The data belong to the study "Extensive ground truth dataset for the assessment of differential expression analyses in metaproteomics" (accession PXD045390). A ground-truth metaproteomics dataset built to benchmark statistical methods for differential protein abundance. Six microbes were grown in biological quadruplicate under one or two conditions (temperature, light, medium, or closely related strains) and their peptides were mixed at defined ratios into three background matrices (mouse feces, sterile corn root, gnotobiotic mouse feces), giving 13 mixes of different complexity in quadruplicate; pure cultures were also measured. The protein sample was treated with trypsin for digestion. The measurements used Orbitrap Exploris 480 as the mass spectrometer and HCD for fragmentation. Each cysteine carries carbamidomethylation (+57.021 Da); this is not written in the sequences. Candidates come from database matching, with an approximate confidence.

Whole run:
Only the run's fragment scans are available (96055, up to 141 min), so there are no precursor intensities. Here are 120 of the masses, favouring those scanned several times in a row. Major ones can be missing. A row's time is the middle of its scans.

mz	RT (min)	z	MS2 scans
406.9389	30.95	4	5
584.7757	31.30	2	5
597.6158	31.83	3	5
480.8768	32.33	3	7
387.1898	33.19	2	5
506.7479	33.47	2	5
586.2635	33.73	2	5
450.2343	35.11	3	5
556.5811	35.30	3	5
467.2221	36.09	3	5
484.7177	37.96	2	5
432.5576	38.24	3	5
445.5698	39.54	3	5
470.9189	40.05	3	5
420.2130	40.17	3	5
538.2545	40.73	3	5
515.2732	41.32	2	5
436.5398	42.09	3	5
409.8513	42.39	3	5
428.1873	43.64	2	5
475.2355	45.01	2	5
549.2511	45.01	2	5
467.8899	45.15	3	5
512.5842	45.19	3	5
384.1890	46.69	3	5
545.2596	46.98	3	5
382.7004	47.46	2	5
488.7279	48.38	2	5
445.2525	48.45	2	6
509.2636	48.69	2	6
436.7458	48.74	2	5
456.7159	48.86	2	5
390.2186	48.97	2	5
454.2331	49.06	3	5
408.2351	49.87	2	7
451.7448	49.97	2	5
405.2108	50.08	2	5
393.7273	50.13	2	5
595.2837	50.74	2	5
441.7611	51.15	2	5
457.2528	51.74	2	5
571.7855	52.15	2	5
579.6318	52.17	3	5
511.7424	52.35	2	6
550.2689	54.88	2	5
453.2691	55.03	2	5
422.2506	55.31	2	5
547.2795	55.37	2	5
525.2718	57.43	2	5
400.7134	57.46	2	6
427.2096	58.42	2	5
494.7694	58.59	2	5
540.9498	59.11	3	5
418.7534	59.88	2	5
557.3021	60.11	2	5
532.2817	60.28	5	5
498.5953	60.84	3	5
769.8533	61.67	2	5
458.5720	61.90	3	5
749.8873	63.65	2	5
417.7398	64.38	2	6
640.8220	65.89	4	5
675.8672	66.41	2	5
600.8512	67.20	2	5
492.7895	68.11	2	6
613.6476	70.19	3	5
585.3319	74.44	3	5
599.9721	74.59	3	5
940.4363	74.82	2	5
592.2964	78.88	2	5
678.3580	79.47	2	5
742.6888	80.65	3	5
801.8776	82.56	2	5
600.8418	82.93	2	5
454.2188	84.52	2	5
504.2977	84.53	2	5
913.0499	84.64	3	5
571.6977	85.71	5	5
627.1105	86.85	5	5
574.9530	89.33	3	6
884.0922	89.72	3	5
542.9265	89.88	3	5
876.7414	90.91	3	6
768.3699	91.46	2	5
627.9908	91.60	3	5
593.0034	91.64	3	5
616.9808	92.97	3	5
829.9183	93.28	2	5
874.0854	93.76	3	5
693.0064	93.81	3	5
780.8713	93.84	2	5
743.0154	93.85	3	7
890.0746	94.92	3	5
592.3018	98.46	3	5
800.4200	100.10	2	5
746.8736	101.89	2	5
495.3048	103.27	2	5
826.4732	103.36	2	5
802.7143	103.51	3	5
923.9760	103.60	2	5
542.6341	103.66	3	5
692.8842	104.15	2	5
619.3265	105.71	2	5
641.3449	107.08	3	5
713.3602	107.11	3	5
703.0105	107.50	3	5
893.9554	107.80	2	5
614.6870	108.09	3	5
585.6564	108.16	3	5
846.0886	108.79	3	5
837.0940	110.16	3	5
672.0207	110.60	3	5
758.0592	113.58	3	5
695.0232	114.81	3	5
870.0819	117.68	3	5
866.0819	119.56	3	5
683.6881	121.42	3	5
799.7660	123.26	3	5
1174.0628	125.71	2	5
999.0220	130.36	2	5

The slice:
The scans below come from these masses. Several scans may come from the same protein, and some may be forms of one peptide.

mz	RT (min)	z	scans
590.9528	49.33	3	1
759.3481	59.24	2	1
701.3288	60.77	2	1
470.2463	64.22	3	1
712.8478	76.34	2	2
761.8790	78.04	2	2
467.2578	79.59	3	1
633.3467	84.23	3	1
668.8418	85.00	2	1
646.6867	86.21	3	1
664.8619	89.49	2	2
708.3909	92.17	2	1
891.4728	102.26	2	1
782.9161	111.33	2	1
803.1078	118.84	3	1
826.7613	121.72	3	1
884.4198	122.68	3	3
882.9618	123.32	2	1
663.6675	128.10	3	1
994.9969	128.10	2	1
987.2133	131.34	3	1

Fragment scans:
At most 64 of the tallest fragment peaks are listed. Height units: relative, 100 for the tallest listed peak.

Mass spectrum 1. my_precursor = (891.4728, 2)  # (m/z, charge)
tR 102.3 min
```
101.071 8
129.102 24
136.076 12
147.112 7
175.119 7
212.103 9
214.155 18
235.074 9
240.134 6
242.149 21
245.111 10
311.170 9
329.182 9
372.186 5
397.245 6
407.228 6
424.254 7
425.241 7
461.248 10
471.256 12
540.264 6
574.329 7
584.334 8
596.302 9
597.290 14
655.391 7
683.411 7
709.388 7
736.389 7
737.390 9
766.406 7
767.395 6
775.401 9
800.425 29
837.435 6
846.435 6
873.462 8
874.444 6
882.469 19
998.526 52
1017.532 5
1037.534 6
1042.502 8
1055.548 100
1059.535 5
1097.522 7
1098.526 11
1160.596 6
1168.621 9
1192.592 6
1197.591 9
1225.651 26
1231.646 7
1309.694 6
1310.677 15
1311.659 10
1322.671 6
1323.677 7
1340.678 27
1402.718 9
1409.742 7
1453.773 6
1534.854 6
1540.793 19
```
Hits:
* QLSIDGLGPTPELGTAGR 0.99
Source protein: Replication protein RepA (repAp10b, Q1M837, Rhizobium johnstonii)
Annotated peaks:
a1	101.071
y1	175.119
a2	214.155
b2	242.149
b3-18	311.170
b3	329.182
b4-18	424.254
b4-17	425.241
y5	461.248
b5-17	540.264
y6	574.329
b6-18	596.302
b6-17	597.290
b7-18	709.388
b8-18	766.406
b8-17	767.395
y8	800.425
precursor-18^2	882.469
y10	998.526
y11-18	1037.534
y11	1055.548
y12	1168.621
y13	1225.651
y14-18	1322.671
y14-18+i	1323.677
y14	1340.678
y15	1453.773
y16	1540.793

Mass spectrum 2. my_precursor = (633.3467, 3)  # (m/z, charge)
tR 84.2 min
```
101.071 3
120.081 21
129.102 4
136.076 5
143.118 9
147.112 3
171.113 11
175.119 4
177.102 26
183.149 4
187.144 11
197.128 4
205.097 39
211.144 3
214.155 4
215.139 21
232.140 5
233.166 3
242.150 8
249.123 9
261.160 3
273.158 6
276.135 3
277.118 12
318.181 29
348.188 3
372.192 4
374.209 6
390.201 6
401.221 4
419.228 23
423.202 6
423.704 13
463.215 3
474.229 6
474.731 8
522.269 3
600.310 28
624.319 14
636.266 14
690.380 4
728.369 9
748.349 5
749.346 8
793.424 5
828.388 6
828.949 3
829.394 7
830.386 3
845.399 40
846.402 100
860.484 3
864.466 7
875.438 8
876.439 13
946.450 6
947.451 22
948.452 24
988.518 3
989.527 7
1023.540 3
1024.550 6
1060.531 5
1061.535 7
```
Hits:
* VAAAFAARPDAGVIQLDGR 0.90
Source protein: Citrate lyase beta chain (pRL100292, Q1M7L2, Rhizobium johnstonii)
Annotated peaks:
Imm-Q	101.071
Imm-F	120.081
a2	143.118
b2	171.113
y1	175.119
a3	214.155
y2	232.140
b3	242.150
y15^2	793.424
y16^2	828.949
y17^2	864.466
b11-18	1023.540
Probable co-eluting peptide: GFLTPLGDDNSK (2+), giving y1 147.112, b2 205.097, b3 318.181, y3 348.188, b4 419.228, y4 463.215, y7 748.349, y8 845.399, y9 946.450

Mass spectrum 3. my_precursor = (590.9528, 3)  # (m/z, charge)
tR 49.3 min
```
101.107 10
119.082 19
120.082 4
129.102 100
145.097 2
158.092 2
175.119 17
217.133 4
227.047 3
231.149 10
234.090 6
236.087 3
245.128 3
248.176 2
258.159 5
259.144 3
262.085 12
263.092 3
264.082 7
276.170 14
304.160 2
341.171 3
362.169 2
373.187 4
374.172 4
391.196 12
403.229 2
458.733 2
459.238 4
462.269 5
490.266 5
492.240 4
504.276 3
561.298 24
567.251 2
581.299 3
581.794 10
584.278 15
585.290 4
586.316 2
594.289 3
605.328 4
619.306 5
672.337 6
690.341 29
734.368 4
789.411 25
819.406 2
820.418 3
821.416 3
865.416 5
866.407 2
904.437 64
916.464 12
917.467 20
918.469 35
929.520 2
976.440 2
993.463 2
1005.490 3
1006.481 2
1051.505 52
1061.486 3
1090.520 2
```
Hits:
* PRSENPPQMEITSER 0.90
Source protein: Replication protein RepA (repAp10b, Q1M837, Rhizobium johnstonii)
Annotated peaks:
y1-17	158.092
y1	175.119
y2	304.160
b6^2	341.171
y3-18	373.187
y3-17	374.172
y3	391.196
y4	492.240
b5-17	567.251
b5	584.278
y10-18^2	585.290
y10^2	594.289
y5	605.328
y6	734.368
y7	865.416
y8-17	976.440
y8	993.463
y9	1090.520
Probable co-eluting peptide: KFDVEGTVER (2+), giving b2 276.170, y3 403.229, b4 490.266, y4 504.276, y5 561.298, b5 619.306, y6 690.341, y7 789.411, y8 904.437, b9 1005.490, y9 1051.505

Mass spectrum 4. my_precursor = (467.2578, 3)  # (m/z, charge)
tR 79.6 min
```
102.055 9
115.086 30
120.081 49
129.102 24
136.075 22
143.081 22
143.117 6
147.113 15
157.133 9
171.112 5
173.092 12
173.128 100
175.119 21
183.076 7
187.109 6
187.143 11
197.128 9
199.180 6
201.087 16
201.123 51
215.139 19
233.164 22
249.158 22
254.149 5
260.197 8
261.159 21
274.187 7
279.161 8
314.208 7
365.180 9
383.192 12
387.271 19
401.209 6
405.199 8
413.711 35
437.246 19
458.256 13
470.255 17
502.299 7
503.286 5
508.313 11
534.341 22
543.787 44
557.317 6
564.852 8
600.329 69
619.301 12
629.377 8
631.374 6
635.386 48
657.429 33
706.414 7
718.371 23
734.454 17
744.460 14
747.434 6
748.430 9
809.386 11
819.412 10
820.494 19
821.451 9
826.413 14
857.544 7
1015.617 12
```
Hits:
* SLLFIPGDRPER 0.90
Source protein: Citrate lyase beta chain (pRL100292, Q1M7L2, Rhizobium johnstonii)
Annotated peaks:
Imm-E	102.055
Imm-F	120.081
a2	173.128
y1	175.119
b2	201.123
int(LF-28)	233.164
int(LF)	261.159
y4^2	279.161
b3	314.208
y6^2	365.180
int(IPGD)	383.192
y3	401.209
y7-17^2	405.199
y7^2	413.711
y8^2	470.255
y9^2	543.787
y4	557.317
y10^2	600.329
y7-17	809.386
y7	826.413
Probable co-eluting peptide: AAEISAILKDQIK (3+), giving b2 143.081, y1 147.113, y2 260.197, y5 631.374, y6 744.460, y7 857.544, y9 1015.617

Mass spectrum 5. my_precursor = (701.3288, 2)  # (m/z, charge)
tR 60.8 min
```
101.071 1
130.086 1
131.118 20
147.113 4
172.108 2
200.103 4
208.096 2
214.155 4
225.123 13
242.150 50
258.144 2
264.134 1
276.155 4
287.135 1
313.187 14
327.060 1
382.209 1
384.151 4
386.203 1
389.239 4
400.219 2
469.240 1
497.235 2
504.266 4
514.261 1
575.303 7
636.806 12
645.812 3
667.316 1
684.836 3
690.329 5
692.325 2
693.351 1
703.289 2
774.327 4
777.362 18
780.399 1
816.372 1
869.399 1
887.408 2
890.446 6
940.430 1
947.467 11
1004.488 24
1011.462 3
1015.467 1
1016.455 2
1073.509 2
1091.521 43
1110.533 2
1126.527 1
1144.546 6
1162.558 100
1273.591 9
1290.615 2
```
Hits:
* QYVACLSGQGYR 0.85
Source protein: Hypothetical exported protein (RL0468, Q1MM41, Rhizobium johnstonii)
Annotated peaks:
a1	101.071
a2	264.134
y9-18^2	497.235
y6	667.316
precursor-18^2	692.325
y7	780.399
y8	940.430
y9	1011.462
y10	1110.533
y11	1273.591

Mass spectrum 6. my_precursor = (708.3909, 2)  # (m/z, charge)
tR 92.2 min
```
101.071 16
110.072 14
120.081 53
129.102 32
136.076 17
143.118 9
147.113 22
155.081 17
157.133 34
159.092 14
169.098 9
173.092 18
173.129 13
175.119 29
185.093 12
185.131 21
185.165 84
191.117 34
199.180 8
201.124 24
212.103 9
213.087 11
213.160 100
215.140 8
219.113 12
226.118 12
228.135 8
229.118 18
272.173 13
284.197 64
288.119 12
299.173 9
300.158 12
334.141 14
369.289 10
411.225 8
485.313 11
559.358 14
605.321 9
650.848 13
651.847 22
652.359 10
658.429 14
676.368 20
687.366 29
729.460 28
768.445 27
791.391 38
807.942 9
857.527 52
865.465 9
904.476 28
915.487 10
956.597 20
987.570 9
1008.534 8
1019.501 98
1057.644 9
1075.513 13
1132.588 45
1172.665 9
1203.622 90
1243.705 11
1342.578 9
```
Hits:
* VLAIDLDANGSLSK 0.99
Source protein: Replication protein RepA (repAp10b, Q1M837, Rhizobium johnstonii)
Annotated peaks:
y1-18	129.102
y1	147.113
int(SL-28)	173.129
a2	185.165
int(SL)	201.124
b2	213.160
int(ID)	229.118
b3	284.197
int(AID)	300.158
y6	605.321
y7	676.368
y8	791.391
y9	904.476
y10	1019.501
y11	1132.588
y12	1203.622
Probable co-eluting peptide: ATADTVQAVATLVR (2+), giving b2 173.092, y1 175.119, y5 559.358, y6 658.429, y7 729.460, y8 857.527, y10 1057.644, y11 1172.665, y12 1243.705

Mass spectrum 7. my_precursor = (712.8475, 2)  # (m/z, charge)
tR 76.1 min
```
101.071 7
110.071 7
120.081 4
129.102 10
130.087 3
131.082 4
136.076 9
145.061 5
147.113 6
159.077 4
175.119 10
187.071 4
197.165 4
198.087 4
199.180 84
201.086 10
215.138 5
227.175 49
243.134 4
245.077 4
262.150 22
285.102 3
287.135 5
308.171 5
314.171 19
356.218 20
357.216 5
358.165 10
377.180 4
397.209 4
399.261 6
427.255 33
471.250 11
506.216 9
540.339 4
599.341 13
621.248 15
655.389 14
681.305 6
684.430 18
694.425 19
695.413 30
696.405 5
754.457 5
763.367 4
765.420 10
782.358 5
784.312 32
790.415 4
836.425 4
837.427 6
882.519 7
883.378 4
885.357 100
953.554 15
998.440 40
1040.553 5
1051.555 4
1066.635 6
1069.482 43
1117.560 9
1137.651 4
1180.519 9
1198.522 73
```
Hits:
* LIEAITYDEDSR 0.99
Source protein: KTSC domain-containing protein (RL3670, Q1MD20, Rhizobium johnstonii)
Annotated peaks:
Imm-Y	136.076
y1	175.119
a2	199.180
int(EA)	201.086
int(IT)	215.138
b2	227.175
int(IE)	243.134
int(DE)	245.077
y2	262.150
int(IEA)	314.171
b3	356.218
y3	377.180
a4	399.261
b4	427.255
y4	506.216
b5	540.339
y5	621.248
y6	784.312
y7	885.357
y8	998.440
y9	1069.482
y10-18	1180.519
y10	1198.522

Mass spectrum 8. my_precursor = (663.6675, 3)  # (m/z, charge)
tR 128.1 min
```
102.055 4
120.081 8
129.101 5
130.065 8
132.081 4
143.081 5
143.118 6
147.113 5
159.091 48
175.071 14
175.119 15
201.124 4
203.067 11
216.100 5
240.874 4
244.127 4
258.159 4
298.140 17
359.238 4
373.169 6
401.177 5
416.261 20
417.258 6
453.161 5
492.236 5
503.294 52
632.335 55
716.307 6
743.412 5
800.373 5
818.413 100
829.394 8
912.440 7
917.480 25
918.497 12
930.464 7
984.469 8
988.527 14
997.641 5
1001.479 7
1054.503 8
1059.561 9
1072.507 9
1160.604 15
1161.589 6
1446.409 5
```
Hits:
* DSLGDDLLTAAVWESGAIR 0.99
Source protein: Replication protein RepA (repAp10b, Q1M837, Rhizobium johnstonii)
Annotated peaks:
Imm-E	102.055
int(AA)	143.081
Imm-W	159.091
a2	175.071
y1	175.119
int(SL)	201.124
b2	203.067
int(TAA)	244.127
b3-18	298.140
y3	359.238
b4	373.169
y4	416.261
y5	503.294
y6	632.335
b7	716.307
y7	818.413
b8	829.394
b9-18	912.440
y8	917.480
y9	988.527
b10	1001.479
b11-18	1054.503
y10	1059.561
b11	1072.507
y11	1160.604

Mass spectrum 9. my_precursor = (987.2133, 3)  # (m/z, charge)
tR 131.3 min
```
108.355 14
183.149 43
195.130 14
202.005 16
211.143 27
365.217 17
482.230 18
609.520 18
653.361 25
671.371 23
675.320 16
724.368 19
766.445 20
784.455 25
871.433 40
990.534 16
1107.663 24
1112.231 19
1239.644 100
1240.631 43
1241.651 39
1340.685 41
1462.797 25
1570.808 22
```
Hits:
* LAGSLASAIPILPIATETPSAIFEIGSYR selected as M+1 0.90
Source protein: Citrate lyase beta chain (pRL100292, Q1M7L2, Rhizobium johnstonii)
Annotated peaks:
int(IP-28)	183.149
int(IP)	211.143
y4	482.230
b8-18	653.361
b8	671.371
y6	724.368
b9-18	766.445
b9	784.455
y7	871.433
b12	1107.663
y11	1239.644
y12	1340.685

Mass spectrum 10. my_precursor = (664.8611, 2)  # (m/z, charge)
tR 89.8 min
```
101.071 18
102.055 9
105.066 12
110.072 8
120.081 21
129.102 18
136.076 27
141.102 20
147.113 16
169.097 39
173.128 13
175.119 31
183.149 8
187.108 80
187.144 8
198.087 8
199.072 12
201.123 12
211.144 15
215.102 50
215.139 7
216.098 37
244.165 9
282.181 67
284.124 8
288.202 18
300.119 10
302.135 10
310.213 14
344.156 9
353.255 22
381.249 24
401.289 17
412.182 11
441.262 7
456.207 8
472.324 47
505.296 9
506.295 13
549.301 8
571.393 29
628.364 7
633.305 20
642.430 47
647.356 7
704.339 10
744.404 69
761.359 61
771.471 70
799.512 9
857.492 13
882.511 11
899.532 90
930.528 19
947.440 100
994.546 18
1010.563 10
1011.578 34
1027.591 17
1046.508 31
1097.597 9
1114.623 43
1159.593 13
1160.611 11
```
Hits:
* DVSQQEAVALLR 0.99
Source protein: Replication protein RepA (repAp10b, Q1M837, Rhizobium johnstonii)
Annotated peaks:
Imm-Q	101.071
Imm-E	102.055
y1	175.119
a2	187.108
int(SQ-18)	198.087
b2	215.102
int(SQ)	216.098
b3-18	284.124
y2	288.202
b3	302.135
int(SQQ)	344.156
y3	401.289
b4-18	412.182
y8-18^2	441.262
y4	472.324
y9-18^2	505.296
y10-17^2	549.301
y5	571.393
y6	642.430
y7	771.471
y8-17	882.511
y8	899.532
y9-17	1010.563
y9	1027.591
y10-17	1097.597
y10	1114.623

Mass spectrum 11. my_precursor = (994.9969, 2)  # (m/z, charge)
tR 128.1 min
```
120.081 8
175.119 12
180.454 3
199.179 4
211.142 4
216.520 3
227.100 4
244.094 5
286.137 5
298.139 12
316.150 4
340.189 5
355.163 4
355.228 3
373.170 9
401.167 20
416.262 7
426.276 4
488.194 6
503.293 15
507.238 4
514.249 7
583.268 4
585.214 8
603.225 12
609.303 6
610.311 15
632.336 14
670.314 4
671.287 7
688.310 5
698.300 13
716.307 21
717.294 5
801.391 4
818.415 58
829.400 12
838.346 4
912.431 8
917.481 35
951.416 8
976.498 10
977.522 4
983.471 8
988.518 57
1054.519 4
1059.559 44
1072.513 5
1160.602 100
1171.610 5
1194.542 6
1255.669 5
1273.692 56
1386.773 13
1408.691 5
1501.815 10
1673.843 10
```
Same neutral mass as scan 8, in a different charge state and at about the same time. Shared peaks include scan 8's y4, y5, y6, y7, y8, y9, y10 and y11.
Hits:
* DSLGDDLLTAAVWESGAIR 0.99
Source protein: Replication protein RepA (repAp10b, Q1M837, Rhizobium johnstonii)
Annotated peaks:
y1	175.119
b3-18	298.139
b3	316.150
b4-18	355.163
b4	373.170
int(LGDD)	401.167
y4	416.262
b5	488.194
y5	503.293
b6-18	585.214
b6	603.225
y6	632.336
a7	688.310
b7-18	698.300
b7	716.307
y7-17	801.391
y7	818.415
b8	829.400
b9-18	912.431
y8	917.481
b10-18	983.471
y9	988.518
y10	1059.559
b11	1072.513
y11	1160.602
y12-18	1255.669
y12	1273.692
y13	1386.773
y14	1501.815
y16	1673.843

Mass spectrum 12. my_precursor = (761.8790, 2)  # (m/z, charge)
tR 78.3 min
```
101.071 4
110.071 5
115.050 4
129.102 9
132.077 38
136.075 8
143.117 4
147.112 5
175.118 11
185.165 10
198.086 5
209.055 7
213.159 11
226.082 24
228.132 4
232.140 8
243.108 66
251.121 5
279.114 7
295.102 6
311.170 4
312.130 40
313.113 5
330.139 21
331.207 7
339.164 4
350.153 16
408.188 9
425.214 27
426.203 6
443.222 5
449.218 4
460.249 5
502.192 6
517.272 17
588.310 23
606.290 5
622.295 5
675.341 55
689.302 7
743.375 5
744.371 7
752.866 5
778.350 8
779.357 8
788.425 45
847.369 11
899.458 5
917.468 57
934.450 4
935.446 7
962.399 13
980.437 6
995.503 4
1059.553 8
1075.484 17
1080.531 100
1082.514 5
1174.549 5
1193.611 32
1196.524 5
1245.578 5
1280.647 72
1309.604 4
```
Hits:
* NQSLYELSAGEVGR 0.99
Source protein: Replication protein RepA (repAp10b, Q1M837, Rhizobium johnstonii)
Annotated peaks:
Imm-Q	101.071
Imm-Y	136.075
y1	175.118
b2-17	226.082
y2	232.140
b2	243.108
b3-18	312.130
b3-17	313.113
b3	330.139
y3	331.207
b4-18	425.214
b4-17	426.203
b4	443.222
y4	460.249
y5	517.272
y6	588.310
b5	606.290
y7	675.341
precursor-18^2	752.866
y8	788.425
y9-18	899.458
y9	917.468
b8	935.446
y10	1080.531
b11-18	1174.549
y11	1193.611
y12	1280.647
Probable co-eluting peptide: FMAVIDGTPECQR (2+), giving b2 279.114, b3 350.153, b4 449.218, y5 689.302, y7 847.369, y8 962.399, y9 1075.484

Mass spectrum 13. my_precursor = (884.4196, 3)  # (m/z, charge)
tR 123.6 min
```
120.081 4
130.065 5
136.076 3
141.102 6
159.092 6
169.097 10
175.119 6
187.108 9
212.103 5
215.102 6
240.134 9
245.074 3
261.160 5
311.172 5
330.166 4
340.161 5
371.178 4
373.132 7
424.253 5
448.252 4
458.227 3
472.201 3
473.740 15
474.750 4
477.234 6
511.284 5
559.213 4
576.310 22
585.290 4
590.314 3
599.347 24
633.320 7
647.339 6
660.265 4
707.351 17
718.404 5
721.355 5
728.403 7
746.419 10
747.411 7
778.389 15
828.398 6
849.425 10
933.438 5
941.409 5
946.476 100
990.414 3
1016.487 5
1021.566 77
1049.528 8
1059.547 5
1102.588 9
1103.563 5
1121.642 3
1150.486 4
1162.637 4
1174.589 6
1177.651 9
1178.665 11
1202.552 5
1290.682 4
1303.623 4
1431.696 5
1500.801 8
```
Hits:
* DVSTSLCGLTWGAEDLPAAMGATTAR 0.99
Source protein: Citrate lyase beta chain (pRL100292, Q1M7L2, Rhizobium johnstonii)
Annotated peaks:
int(PA-28)	141.102
Imm-W	159.092
int(PA)	169.097
y1	175.119
a2	187.108
b2	215.102
int(PAA)	240.134
int(PAAM)	371.178
y4	448.252
b5-18	472.201
y10^2	473.740
y6	576.310
b6-18	585.290
y7	707.351
y8	778.389
y9	849.425
b9	933.438
y10	946.476
y12	1174.589
b11-18	1202.552
y13	1303.623
y15	1431.696
Probable co-eluting peptide: LFTDLGVPPLDPVIDR (2+), giving b2 261.160, b4 477.234, y5 599.347, b6 647.339, y9 1021.566, y11 1177.651

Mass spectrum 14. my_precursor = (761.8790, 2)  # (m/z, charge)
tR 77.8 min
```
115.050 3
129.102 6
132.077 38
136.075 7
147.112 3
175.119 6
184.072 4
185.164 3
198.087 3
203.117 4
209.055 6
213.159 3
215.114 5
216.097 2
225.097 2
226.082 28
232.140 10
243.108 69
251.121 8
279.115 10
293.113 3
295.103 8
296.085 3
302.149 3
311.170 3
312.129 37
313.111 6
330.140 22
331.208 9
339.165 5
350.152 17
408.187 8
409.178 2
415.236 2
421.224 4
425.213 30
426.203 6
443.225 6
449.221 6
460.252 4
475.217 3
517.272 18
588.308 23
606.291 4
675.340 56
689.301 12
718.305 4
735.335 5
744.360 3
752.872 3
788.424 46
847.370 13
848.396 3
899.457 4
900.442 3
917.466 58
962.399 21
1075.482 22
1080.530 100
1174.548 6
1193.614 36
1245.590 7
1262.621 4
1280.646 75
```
The same precursor as scan 12 and at about the same time. The peaks in common include that scan's y5, y6, y7, y8, y9, y10, y11 and y12.
Hits:
* NQSLYELSAGEVGR 0.99
Source protein: Replication protein RepA (repAp10b, Q1M837, Rhizobium johnstonii)
Annotated peaks:
Imm-Y	136.075
y1	175.119
int(QS-18)	198.087
a2	215.114
int(QS)	216.097
b2-18	225.097
b2-17	226.082
y2	232.140
b2	243.108
int(YE)	293.113
b3-18	312.129
b3-17	313.111
b3	330.140
y3	331.208
b4-18	425.213
b4	443.225
y4	460.252
y5	517.272
y6	588.308
b5	606.291
y7	675.340
b6-17	718.305
b6	735.335
precursor-18^2	752.872
y8	788.424
y9-18	899.457
y9-17	900.442
y9	917.466
y10	1080.530
y11	1193.614
y12	1280.646
Probable co-eluting peptide: FMAVIDGTPECQR (2+), giving b2 279.115, b3 350.152, b4 449.221, y5 689.301, y7 847.370, y8 962.399, y9 1075.482, y10 1174.548, y11 1245.590

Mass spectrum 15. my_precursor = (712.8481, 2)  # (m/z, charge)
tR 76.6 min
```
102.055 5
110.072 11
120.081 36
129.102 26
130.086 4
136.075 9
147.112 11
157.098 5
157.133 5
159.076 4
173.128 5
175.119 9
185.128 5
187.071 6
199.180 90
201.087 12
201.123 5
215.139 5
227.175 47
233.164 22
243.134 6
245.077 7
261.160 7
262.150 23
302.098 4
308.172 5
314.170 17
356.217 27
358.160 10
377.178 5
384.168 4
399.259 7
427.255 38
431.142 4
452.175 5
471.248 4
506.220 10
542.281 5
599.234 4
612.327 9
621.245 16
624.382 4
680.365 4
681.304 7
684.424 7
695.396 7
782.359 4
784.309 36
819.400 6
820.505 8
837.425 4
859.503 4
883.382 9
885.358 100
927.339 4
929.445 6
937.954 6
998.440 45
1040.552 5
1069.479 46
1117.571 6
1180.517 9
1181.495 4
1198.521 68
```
Same precursor as scan 7 and at about the same time. The peaks in common include scan 7's y3, y4, y5, y6, y7, y8, y9 and y10.
Hits:
* LIEAITYDEDSR 0.99
Source protein: KTSC domain-containing protein (RL3670, Q1MD20, Rhizobium johnstonii)
Annotated peaks:
Imm-E	102.055
Imm-Y	136.075
int(AI-28)	157.133
y1	175.119
int(AI)	185.128
a2	199.180
int(EA)	201.087
int(IT)	215.139
b2	227.175
int(IE)	243.134
int(DE)	245.077
y2	262.150
int(IEA)	314.170
b3	356.217
y3	377.178
a4	399.259
b4	427.255
y4	506.220
y5	621.245
y6	784.309
y7	885.358
y8	998.440
y9	1069.479
y10-18	1180.517
y10-17	1181.495
y10	1198.521

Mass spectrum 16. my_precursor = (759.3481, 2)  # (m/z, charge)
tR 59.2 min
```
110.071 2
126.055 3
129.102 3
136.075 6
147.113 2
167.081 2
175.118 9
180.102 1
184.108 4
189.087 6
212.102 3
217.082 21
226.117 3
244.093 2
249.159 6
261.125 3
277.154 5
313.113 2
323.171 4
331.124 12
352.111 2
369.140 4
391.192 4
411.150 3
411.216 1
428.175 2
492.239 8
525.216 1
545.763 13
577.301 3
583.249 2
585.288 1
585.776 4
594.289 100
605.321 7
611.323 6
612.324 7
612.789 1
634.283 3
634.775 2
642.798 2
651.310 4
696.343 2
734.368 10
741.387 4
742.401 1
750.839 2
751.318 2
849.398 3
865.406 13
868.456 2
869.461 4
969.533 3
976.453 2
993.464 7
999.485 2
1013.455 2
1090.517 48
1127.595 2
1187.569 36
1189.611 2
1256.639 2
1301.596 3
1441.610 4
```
Compared with scan 3, this peptide measures about 253.15 Da lighter. Shared peaks include that scan's y3, y4, y5, y6, y7, y8, y9 and y10^2. Moved by the same mass: scan 3's b5 to 331.124 (b3 here).
Hits:
* SENPPQMEITSER 0.99
Source protein: Replication protein RepA (repAp10b, Q1M837, Rhizobium johnstonii)
Annotated peaks:
y1	175.118
int(NP-28)	184.108
a2	189.087
int(NP)	212.102
b2	217.082
int(PQ)	226.117
int(EN)	244.093
b3-18	313.113
int(PPQ)	323.171
b3	331.124
y3	391.192
b4-17	411.150
b4	428.175
y4	492.239
y9^2	545.763
int(PPQME)	583.249
y10-18^2	585.288
y10-17^2	585.776
y10^2	594.289
y5	605.321
y11-17^2	642.798
y11^2	651.310
y6	734.368
precursor-17^2	750.839
y7	865.406
y8	993.464
y9	1090.517
y10	1187.569

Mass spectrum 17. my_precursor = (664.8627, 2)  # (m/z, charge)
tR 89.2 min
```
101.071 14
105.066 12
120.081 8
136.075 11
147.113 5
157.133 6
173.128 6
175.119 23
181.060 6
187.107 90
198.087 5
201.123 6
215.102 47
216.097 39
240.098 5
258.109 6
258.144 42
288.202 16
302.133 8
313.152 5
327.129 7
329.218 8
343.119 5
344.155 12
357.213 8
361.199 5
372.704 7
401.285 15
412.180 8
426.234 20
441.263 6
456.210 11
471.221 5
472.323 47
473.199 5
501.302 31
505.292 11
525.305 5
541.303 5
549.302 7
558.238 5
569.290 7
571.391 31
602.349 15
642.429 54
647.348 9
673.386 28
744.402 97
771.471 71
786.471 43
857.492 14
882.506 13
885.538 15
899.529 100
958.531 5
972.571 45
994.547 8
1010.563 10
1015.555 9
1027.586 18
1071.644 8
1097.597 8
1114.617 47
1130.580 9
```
The same precursor as scan 10. Recurring here: scan 10's y3, y4, y5, y6, y7, y8, y9 and y10.
Hits:
* DVSQQEAVALLR 0.99
Source protein: Replication protein RepA (repAp10b, Q1M837, Rhizobium johnstonii)
Annotated peaks:
Imm-Q	101.071
y1	175.119
a2	187.107
int(SQ-18)	198.087
b2	215.102
int(SQ)	216.097
int(QE-18)	240.098
int(QE)	258.109
y2	288.202
b3	302.133
int(SQQ)	344.155
y3	401.285
b4-18	412.180
y8-18^2	441.263
y4	472.323
int(SQQE)	473.199
y9-18^2	505.292
y10-17^2	549.302
y5	571.391
y6	642.429
y7	771.471
y8-17	882.506
y8	899.529
y9-17	1010.563
y9	1027.586
y10-17	1097.597
y10	1114.617
Probable co-eluting peptide: SGLVSVLATPGTVK (2+), giving y1 147.113, b3 258.144, b4 357.213, y5 501.302, y6 602.349, y7 673.386, y8 786.471, y9 885.538, y10 972.571, y11 1071.644

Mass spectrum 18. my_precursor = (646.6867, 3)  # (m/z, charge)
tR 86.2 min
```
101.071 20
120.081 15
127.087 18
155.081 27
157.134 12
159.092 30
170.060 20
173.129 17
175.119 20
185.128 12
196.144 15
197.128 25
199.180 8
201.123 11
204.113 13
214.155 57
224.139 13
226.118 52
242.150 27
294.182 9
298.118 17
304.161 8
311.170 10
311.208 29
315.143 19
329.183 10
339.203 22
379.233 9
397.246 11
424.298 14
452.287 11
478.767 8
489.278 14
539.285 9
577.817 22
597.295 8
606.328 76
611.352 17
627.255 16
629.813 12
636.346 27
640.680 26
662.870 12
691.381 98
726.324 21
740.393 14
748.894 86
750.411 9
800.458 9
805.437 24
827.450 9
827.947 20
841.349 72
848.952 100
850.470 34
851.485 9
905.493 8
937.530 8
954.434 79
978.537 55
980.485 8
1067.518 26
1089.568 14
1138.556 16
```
Compared with scan 1, the neutral mass is about 156.11 Da heavier. Shared peaks include scan 1's b2, b3 and y1.
Hits:
* QLSIDGLGPTPELGTAGRR 0.99
Source protein: Replication protein RepA (repAp10b, Q1M837, Rhizobium johnstonii)
Annotated peaks:
a1	101.071
int(LS-28)	173.129
y1	175.119
int(LS)	201.123
a2	214.155
b2-18	224.139
b2	242.150
b3-18	311.170
b3	329.183
y9^2	478.767
b5-18	539.285
y11^2	577.817
y12^2	606.328
precursor-18^3	640.680
y13^2	662.870
y14^2	691.381
y15^2	748.894
y16^2	805.437
y17^2	848.952
y18^2	905.493
Probable co-eluting peptide: GPALLDVECYR (2+), giving b2 155.081, b3 226.118, b4 339.203, b5 452.287, y4 627.255, y5 726.324, y6 841.349, y7 954.434, y8 1067.518, y9 1138.556

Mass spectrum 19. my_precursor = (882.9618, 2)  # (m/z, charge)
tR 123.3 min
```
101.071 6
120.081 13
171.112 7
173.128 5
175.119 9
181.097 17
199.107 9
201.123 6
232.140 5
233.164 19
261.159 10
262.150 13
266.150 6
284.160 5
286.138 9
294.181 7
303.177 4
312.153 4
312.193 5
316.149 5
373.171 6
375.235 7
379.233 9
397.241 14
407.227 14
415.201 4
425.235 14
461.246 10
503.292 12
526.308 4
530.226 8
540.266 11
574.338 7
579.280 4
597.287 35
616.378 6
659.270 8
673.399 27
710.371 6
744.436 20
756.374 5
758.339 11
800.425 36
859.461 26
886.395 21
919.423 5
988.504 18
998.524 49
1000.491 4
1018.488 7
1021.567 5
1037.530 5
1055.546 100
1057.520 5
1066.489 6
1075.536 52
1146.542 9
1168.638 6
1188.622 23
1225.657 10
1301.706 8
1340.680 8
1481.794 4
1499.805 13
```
Relative to scan 1, the neutral mass is about 17.02 Da lighter. Recurring here: that scan's y1, y5, y8, y10, y11, y12, y13 and y14. Shifted by that mass: that scan's b3 to 312.153.
Hits:
* [Gln->pyro-Glu]-QLSIDGLGPTPELGTAGR 0.99
Source protein: Replication protein RepA (repAp10b, Q1M837, Rhizobium johnstonii)
Annotated peaks:
Imm-Q	101.071
int(GL)	171.112
int(LS-28)	173.128
y1	175.119
int(PT-18)	181.097
int(PT)	199.107
int(LS)	201.123
y2	232.140
a3	284.160
int(IDG)	286.138
y3	303.177
b3	312.153
int(SID)	316.149
int(SIDG)	373.171
a4	397.241
b4-18	407.227
b4	425.235
y5	461.246
b5	540.266
b6-18	579.280
b6	597.287
b7	710.371
y8	800.425
y10	998.524
y11-18	1037.530
y11	1055.546
y12	1168.638
y13	1225.657
y14	1340.680
Probable co-eluting peptide: FLPSVMDEVQPTLLSEDAGLQISR (3+), giving b2 261.159, y2 262.150, y3 375.235, y4 503.292, y5 616.378, y6 673.399, y7 744.436, y8 859.461, b8 919.423, y9 988.504, b9 1018.488, y10 1075.536, b10 1146.542, y11 1188.622, y12 1301.706, y14 1499.805

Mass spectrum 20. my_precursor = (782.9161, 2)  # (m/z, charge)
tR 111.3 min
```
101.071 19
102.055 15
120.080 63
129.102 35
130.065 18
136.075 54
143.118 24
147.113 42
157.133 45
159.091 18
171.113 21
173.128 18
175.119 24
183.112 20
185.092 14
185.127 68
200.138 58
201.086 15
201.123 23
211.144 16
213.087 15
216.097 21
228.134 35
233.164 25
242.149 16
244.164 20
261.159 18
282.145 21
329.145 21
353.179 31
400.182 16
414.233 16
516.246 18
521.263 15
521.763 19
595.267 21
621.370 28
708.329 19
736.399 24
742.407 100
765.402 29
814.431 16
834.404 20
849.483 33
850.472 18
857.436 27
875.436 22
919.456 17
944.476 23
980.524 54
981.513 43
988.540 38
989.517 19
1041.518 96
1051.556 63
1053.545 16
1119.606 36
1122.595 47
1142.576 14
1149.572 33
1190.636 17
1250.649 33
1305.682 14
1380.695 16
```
Hits: no reliable match
Some peaks fit a peptide that may have been co-isolated: QVAAYVWGLTNTPSDPGLAEAGK (3+), giving y1 147.113, b2 228.134, y8 742.407, y9 857.436, b8 875.436, y11 1041.518, y12 1142.576

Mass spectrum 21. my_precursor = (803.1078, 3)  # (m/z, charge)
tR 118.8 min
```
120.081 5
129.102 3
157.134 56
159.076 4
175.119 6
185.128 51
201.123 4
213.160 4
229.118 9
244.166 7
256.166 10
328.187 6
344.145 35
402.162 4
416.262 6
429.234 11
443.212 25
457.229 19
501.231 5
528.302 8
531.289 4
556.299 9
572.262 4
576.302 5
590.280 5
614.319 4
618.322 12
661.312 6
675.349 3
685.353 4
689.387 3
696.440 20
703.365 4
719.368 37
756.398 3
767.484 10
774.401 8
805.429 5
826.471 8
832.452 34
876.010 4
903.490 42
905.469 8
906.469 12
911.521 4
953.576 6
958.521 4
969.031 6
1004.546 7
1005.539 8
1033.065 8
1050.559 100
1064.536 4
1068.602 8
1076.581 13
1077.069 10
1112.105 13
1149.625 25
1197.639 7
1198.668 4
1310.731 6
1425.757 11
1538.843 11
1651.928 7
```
Hits:
* ALASGADAVILDLEDSVAPLNKPK 0.70
* ALASGADAVILDLEDSVAPINKPK 0.25
Source protein: Citrate lyase beta chain (pRL100292, Q1M7L2, Rhizobium johnstonii)
Annotated peaks, taking the likeliest candidate:
y1-18	129.102
a2	157.134
b2	185.128
y2	244.166
b3	256.166
y6	696.440
b9	756.398
y7	767.484
y15^2	826.471
y16^2	876.010
y17^2	911.521
y9	953.576
y18^2	969.031
y19^2	1004.546
y20^2	1033.065
y10	1068.602
y21^2	1076.581
y22^2	1112.105
y11	1197.639
y12	1310.731
y13	1425.757
y14	1538.843
y15	1651.928
Probable co-eluting peptide: IDDLVFAITSDAAVR (2+), giving y1 175.119, b2 229.118, b3 344.145, y4 416.262, b4 457.229, y5 531.289, b5 556.299, y6 618.322, b6 703.365, y7 719.368, b7 774.401, y8 832.452, y9 903.490, y10 1050.559, y11 1149.625

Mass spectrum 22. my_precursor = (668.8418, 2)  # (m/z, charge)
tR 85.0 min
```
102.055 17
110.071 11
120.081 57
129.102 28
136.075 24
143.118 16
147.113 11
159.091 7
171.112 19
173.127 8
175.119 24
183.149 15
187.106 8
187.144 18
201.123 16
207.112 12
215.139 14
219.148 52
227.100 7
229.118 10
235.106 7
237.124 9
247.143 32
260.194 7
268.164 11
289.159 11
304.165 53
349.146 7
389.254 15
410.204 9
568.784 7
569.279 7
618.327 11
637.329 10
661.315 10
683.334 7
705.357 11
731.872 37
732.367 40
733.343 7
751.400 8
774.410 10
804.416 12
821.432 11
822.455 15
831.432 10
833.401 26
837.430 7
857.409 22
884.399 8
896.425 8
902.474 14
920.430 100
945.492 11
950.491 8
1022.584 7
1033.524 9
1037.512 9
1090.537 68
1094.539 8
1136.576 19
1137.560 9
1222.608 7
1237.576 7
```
Hits:
* VFGISTAEDIER 0.99
Source protein: Uncharacterized protein (pRL110594, Q1M5E2, Rhizobium johnstonii)
Annotated peaks:
Imm-E	102.055
Imm-F	120.081
y1	175.119
a2	219.148
b2	247.143
b3	304.165
y5	661.315
y7	833.401
b9	920.430
b10	1033.524
y10	1090.537

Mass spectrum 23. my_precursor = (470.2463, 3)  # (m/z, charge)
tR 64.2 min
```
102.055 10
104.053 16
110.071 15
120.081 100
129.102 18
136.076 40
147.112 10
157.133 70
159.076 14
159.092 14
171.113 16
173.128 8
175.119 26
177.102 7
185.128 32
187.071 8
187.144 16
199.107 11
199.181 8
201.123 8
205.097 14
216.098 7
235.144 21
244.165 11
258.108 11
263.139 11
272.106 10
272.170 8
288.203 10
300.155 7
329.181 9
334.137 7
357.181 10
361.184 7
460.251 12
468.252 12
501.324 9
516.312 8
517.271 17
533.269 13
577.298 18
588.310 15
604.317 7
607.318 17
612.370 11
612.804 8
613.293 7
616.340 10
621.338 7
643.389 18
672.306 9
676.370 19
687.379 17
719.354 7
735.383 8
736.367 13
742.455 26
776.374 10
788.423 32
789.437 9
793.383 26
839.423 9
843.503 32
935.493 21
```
Hits:
* ALASMFTADTKPR 0.99
Source protein: Uncharacterized protein (pRL110594, Q1M5E2, Rhizobium johnstonii)
Annotated peaks:
Imm-M	104.053
Imm-F	120.081
a2	157.133
y1	175.119
b2	185.128
y2	272.170
y8^2	468.252
y11^2	612.804
y5	616.340
y6	687.379
y7	788.423
b8	793.383
y8	935.493

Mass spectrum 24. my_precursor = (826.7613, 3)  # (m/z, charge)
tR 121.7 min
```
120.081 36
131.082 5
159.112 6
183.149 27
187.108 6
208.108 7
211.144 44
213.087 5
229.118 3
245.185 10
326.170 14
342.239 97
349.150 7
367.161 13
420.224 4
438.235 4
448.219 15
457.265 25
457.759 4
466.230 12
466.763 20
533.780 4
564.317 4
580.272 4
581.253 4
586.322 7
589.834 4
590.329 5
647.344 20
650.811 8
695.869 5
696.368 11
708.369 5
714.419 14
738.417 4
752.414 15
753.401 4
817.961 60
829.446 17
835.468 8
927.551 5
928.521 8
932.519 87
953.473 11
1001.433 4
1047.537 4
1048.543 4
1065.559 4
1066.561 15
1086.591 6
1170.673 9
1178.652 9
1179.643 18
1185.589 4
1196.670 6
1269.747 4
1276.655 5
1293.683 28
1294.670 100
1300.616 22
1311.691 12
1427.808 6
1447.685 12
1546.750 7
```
Hits:
* SVIQSTHFDGLDFVPGTIELFR 0.90
Source protein: Replication protein RepA (repAp10b, Q1M837, Rhizobium johnstonii)
Annotated peaks:
Imm-F	120.081
a2	159.112
b2	187.108
y8-18^2	457.759
y8^2	466.763
y4	564.317
y10^2	589.834
y11^2	647.344
b12^2	650.811
y7	835.468
y8	932.519
y10	1178.652
b11	1185.589
y11-17	1276.655
y11	1293.683
b12	1300.616
b13	1447.685
b14	1546.750
Probable co-eluting peptide: QPGTVDKPFLLDPLL (2+), giving y2 245.185, y3 342.239, y4 457.265, y8 927.551, y10 1170.673, b11 1196.670, y11 1269.747, b12 1311.691, y13 1427.808

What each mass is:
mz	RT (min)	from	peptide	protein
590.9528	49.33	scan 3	PRSENPPQMEITSER	repAp10b
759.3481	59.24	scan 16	SENPPQMEITSER	repAp10b
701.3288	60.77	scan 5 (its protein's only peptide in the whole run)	QYVACLSGQGYR	Hypothetical exported protein (Q1MM41) (rests on one peptide)
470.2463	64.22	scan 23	ALASMFTADTKPR	Uncharacterized protein (Q1M5E2)
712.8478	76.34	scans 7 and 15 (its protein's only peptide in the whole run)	LIEAITYDEDSR	KTSC domain-containing protein (Q1MD20) (rests on one peptide)
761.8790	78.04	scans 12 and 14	NQSLYELSAGEVGR	repAp10b
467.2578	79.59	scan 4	SLLFIPGDRPER	Citrate lyase beta chain (Q1M7L2)
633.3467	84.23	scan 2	VAAAFAARPDAGVIQLDGR	Citrate lyase beta chain (Q1M7L2)
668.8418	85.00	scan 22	VFGISTAEDIER	Uncharacterized protein (Q1M5E2)
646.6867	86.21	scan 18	QLSIDGLGPTPELGTAGRR	repAp10b
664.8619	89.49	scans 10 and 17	DVSQQEAVALLR	repAp10b
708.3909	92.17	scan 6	VLAIDLDANGSLSK	repAp10b
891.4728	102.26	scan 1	QLSIDGLGPTPELGTAGR	repAp10b
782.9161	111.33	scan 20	unknown	-
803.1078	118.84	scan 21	ALASGADAVILDLEDSVAPLNKPK (I or L uncertain)	Citrate lyase beta chain (Q1M7L2)
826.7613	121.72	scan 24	SVIQSTHFDGLDFVPGTIELFR	repAp10b
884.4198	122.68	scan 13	DVSTSLCGLTWGAEDLPAAMGATTAR	Citrate lyase beta chain (Q1M7L2)
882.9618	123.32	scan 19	[Gln->pyro-Glu]-QLSIDGLGPTPELGTAGR	repAp10b
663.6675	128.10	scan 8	DSLGDDLLTAAVWESGAIR	repAp10b
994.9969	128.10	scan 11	DSLGDDLLTAAVWESGAIR	repAp10b
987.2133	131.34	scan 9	LAGSLASAIPILPIATETPSAIFEIGSYR selected as M+1	Citrate lyase beta chain (Q1M7L2)

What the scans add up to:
- Scans 1, 3, 6, 8, 10, 11, 12, 14, 16, 17, 18, 19 and 24: 9 peptides of Replication protein RepA (repAp10b, Q1M837, Rhizobium johnstonii). These scans cover residues 2-16, 64-82, 146-159, 192-213, 322-352 and 358-371 of its 415 residues.
- Scans 2, 4, 9, 13 and 21: 5 peptides of Citrate lyase beta chain (pRL100292, Q1M7L2, Rhizobium johnstonii). These scans cover residues 5-16, 20-43, 102-156 and 241-259 of its 278 residues.
- Scans 22 and 23: 2 peptides of Uncharacterized protein (pRL110594, Q1M5E2, Rhizobium johnstonii). These scans cover residues 62-73 and 102-114 of its 196 residues.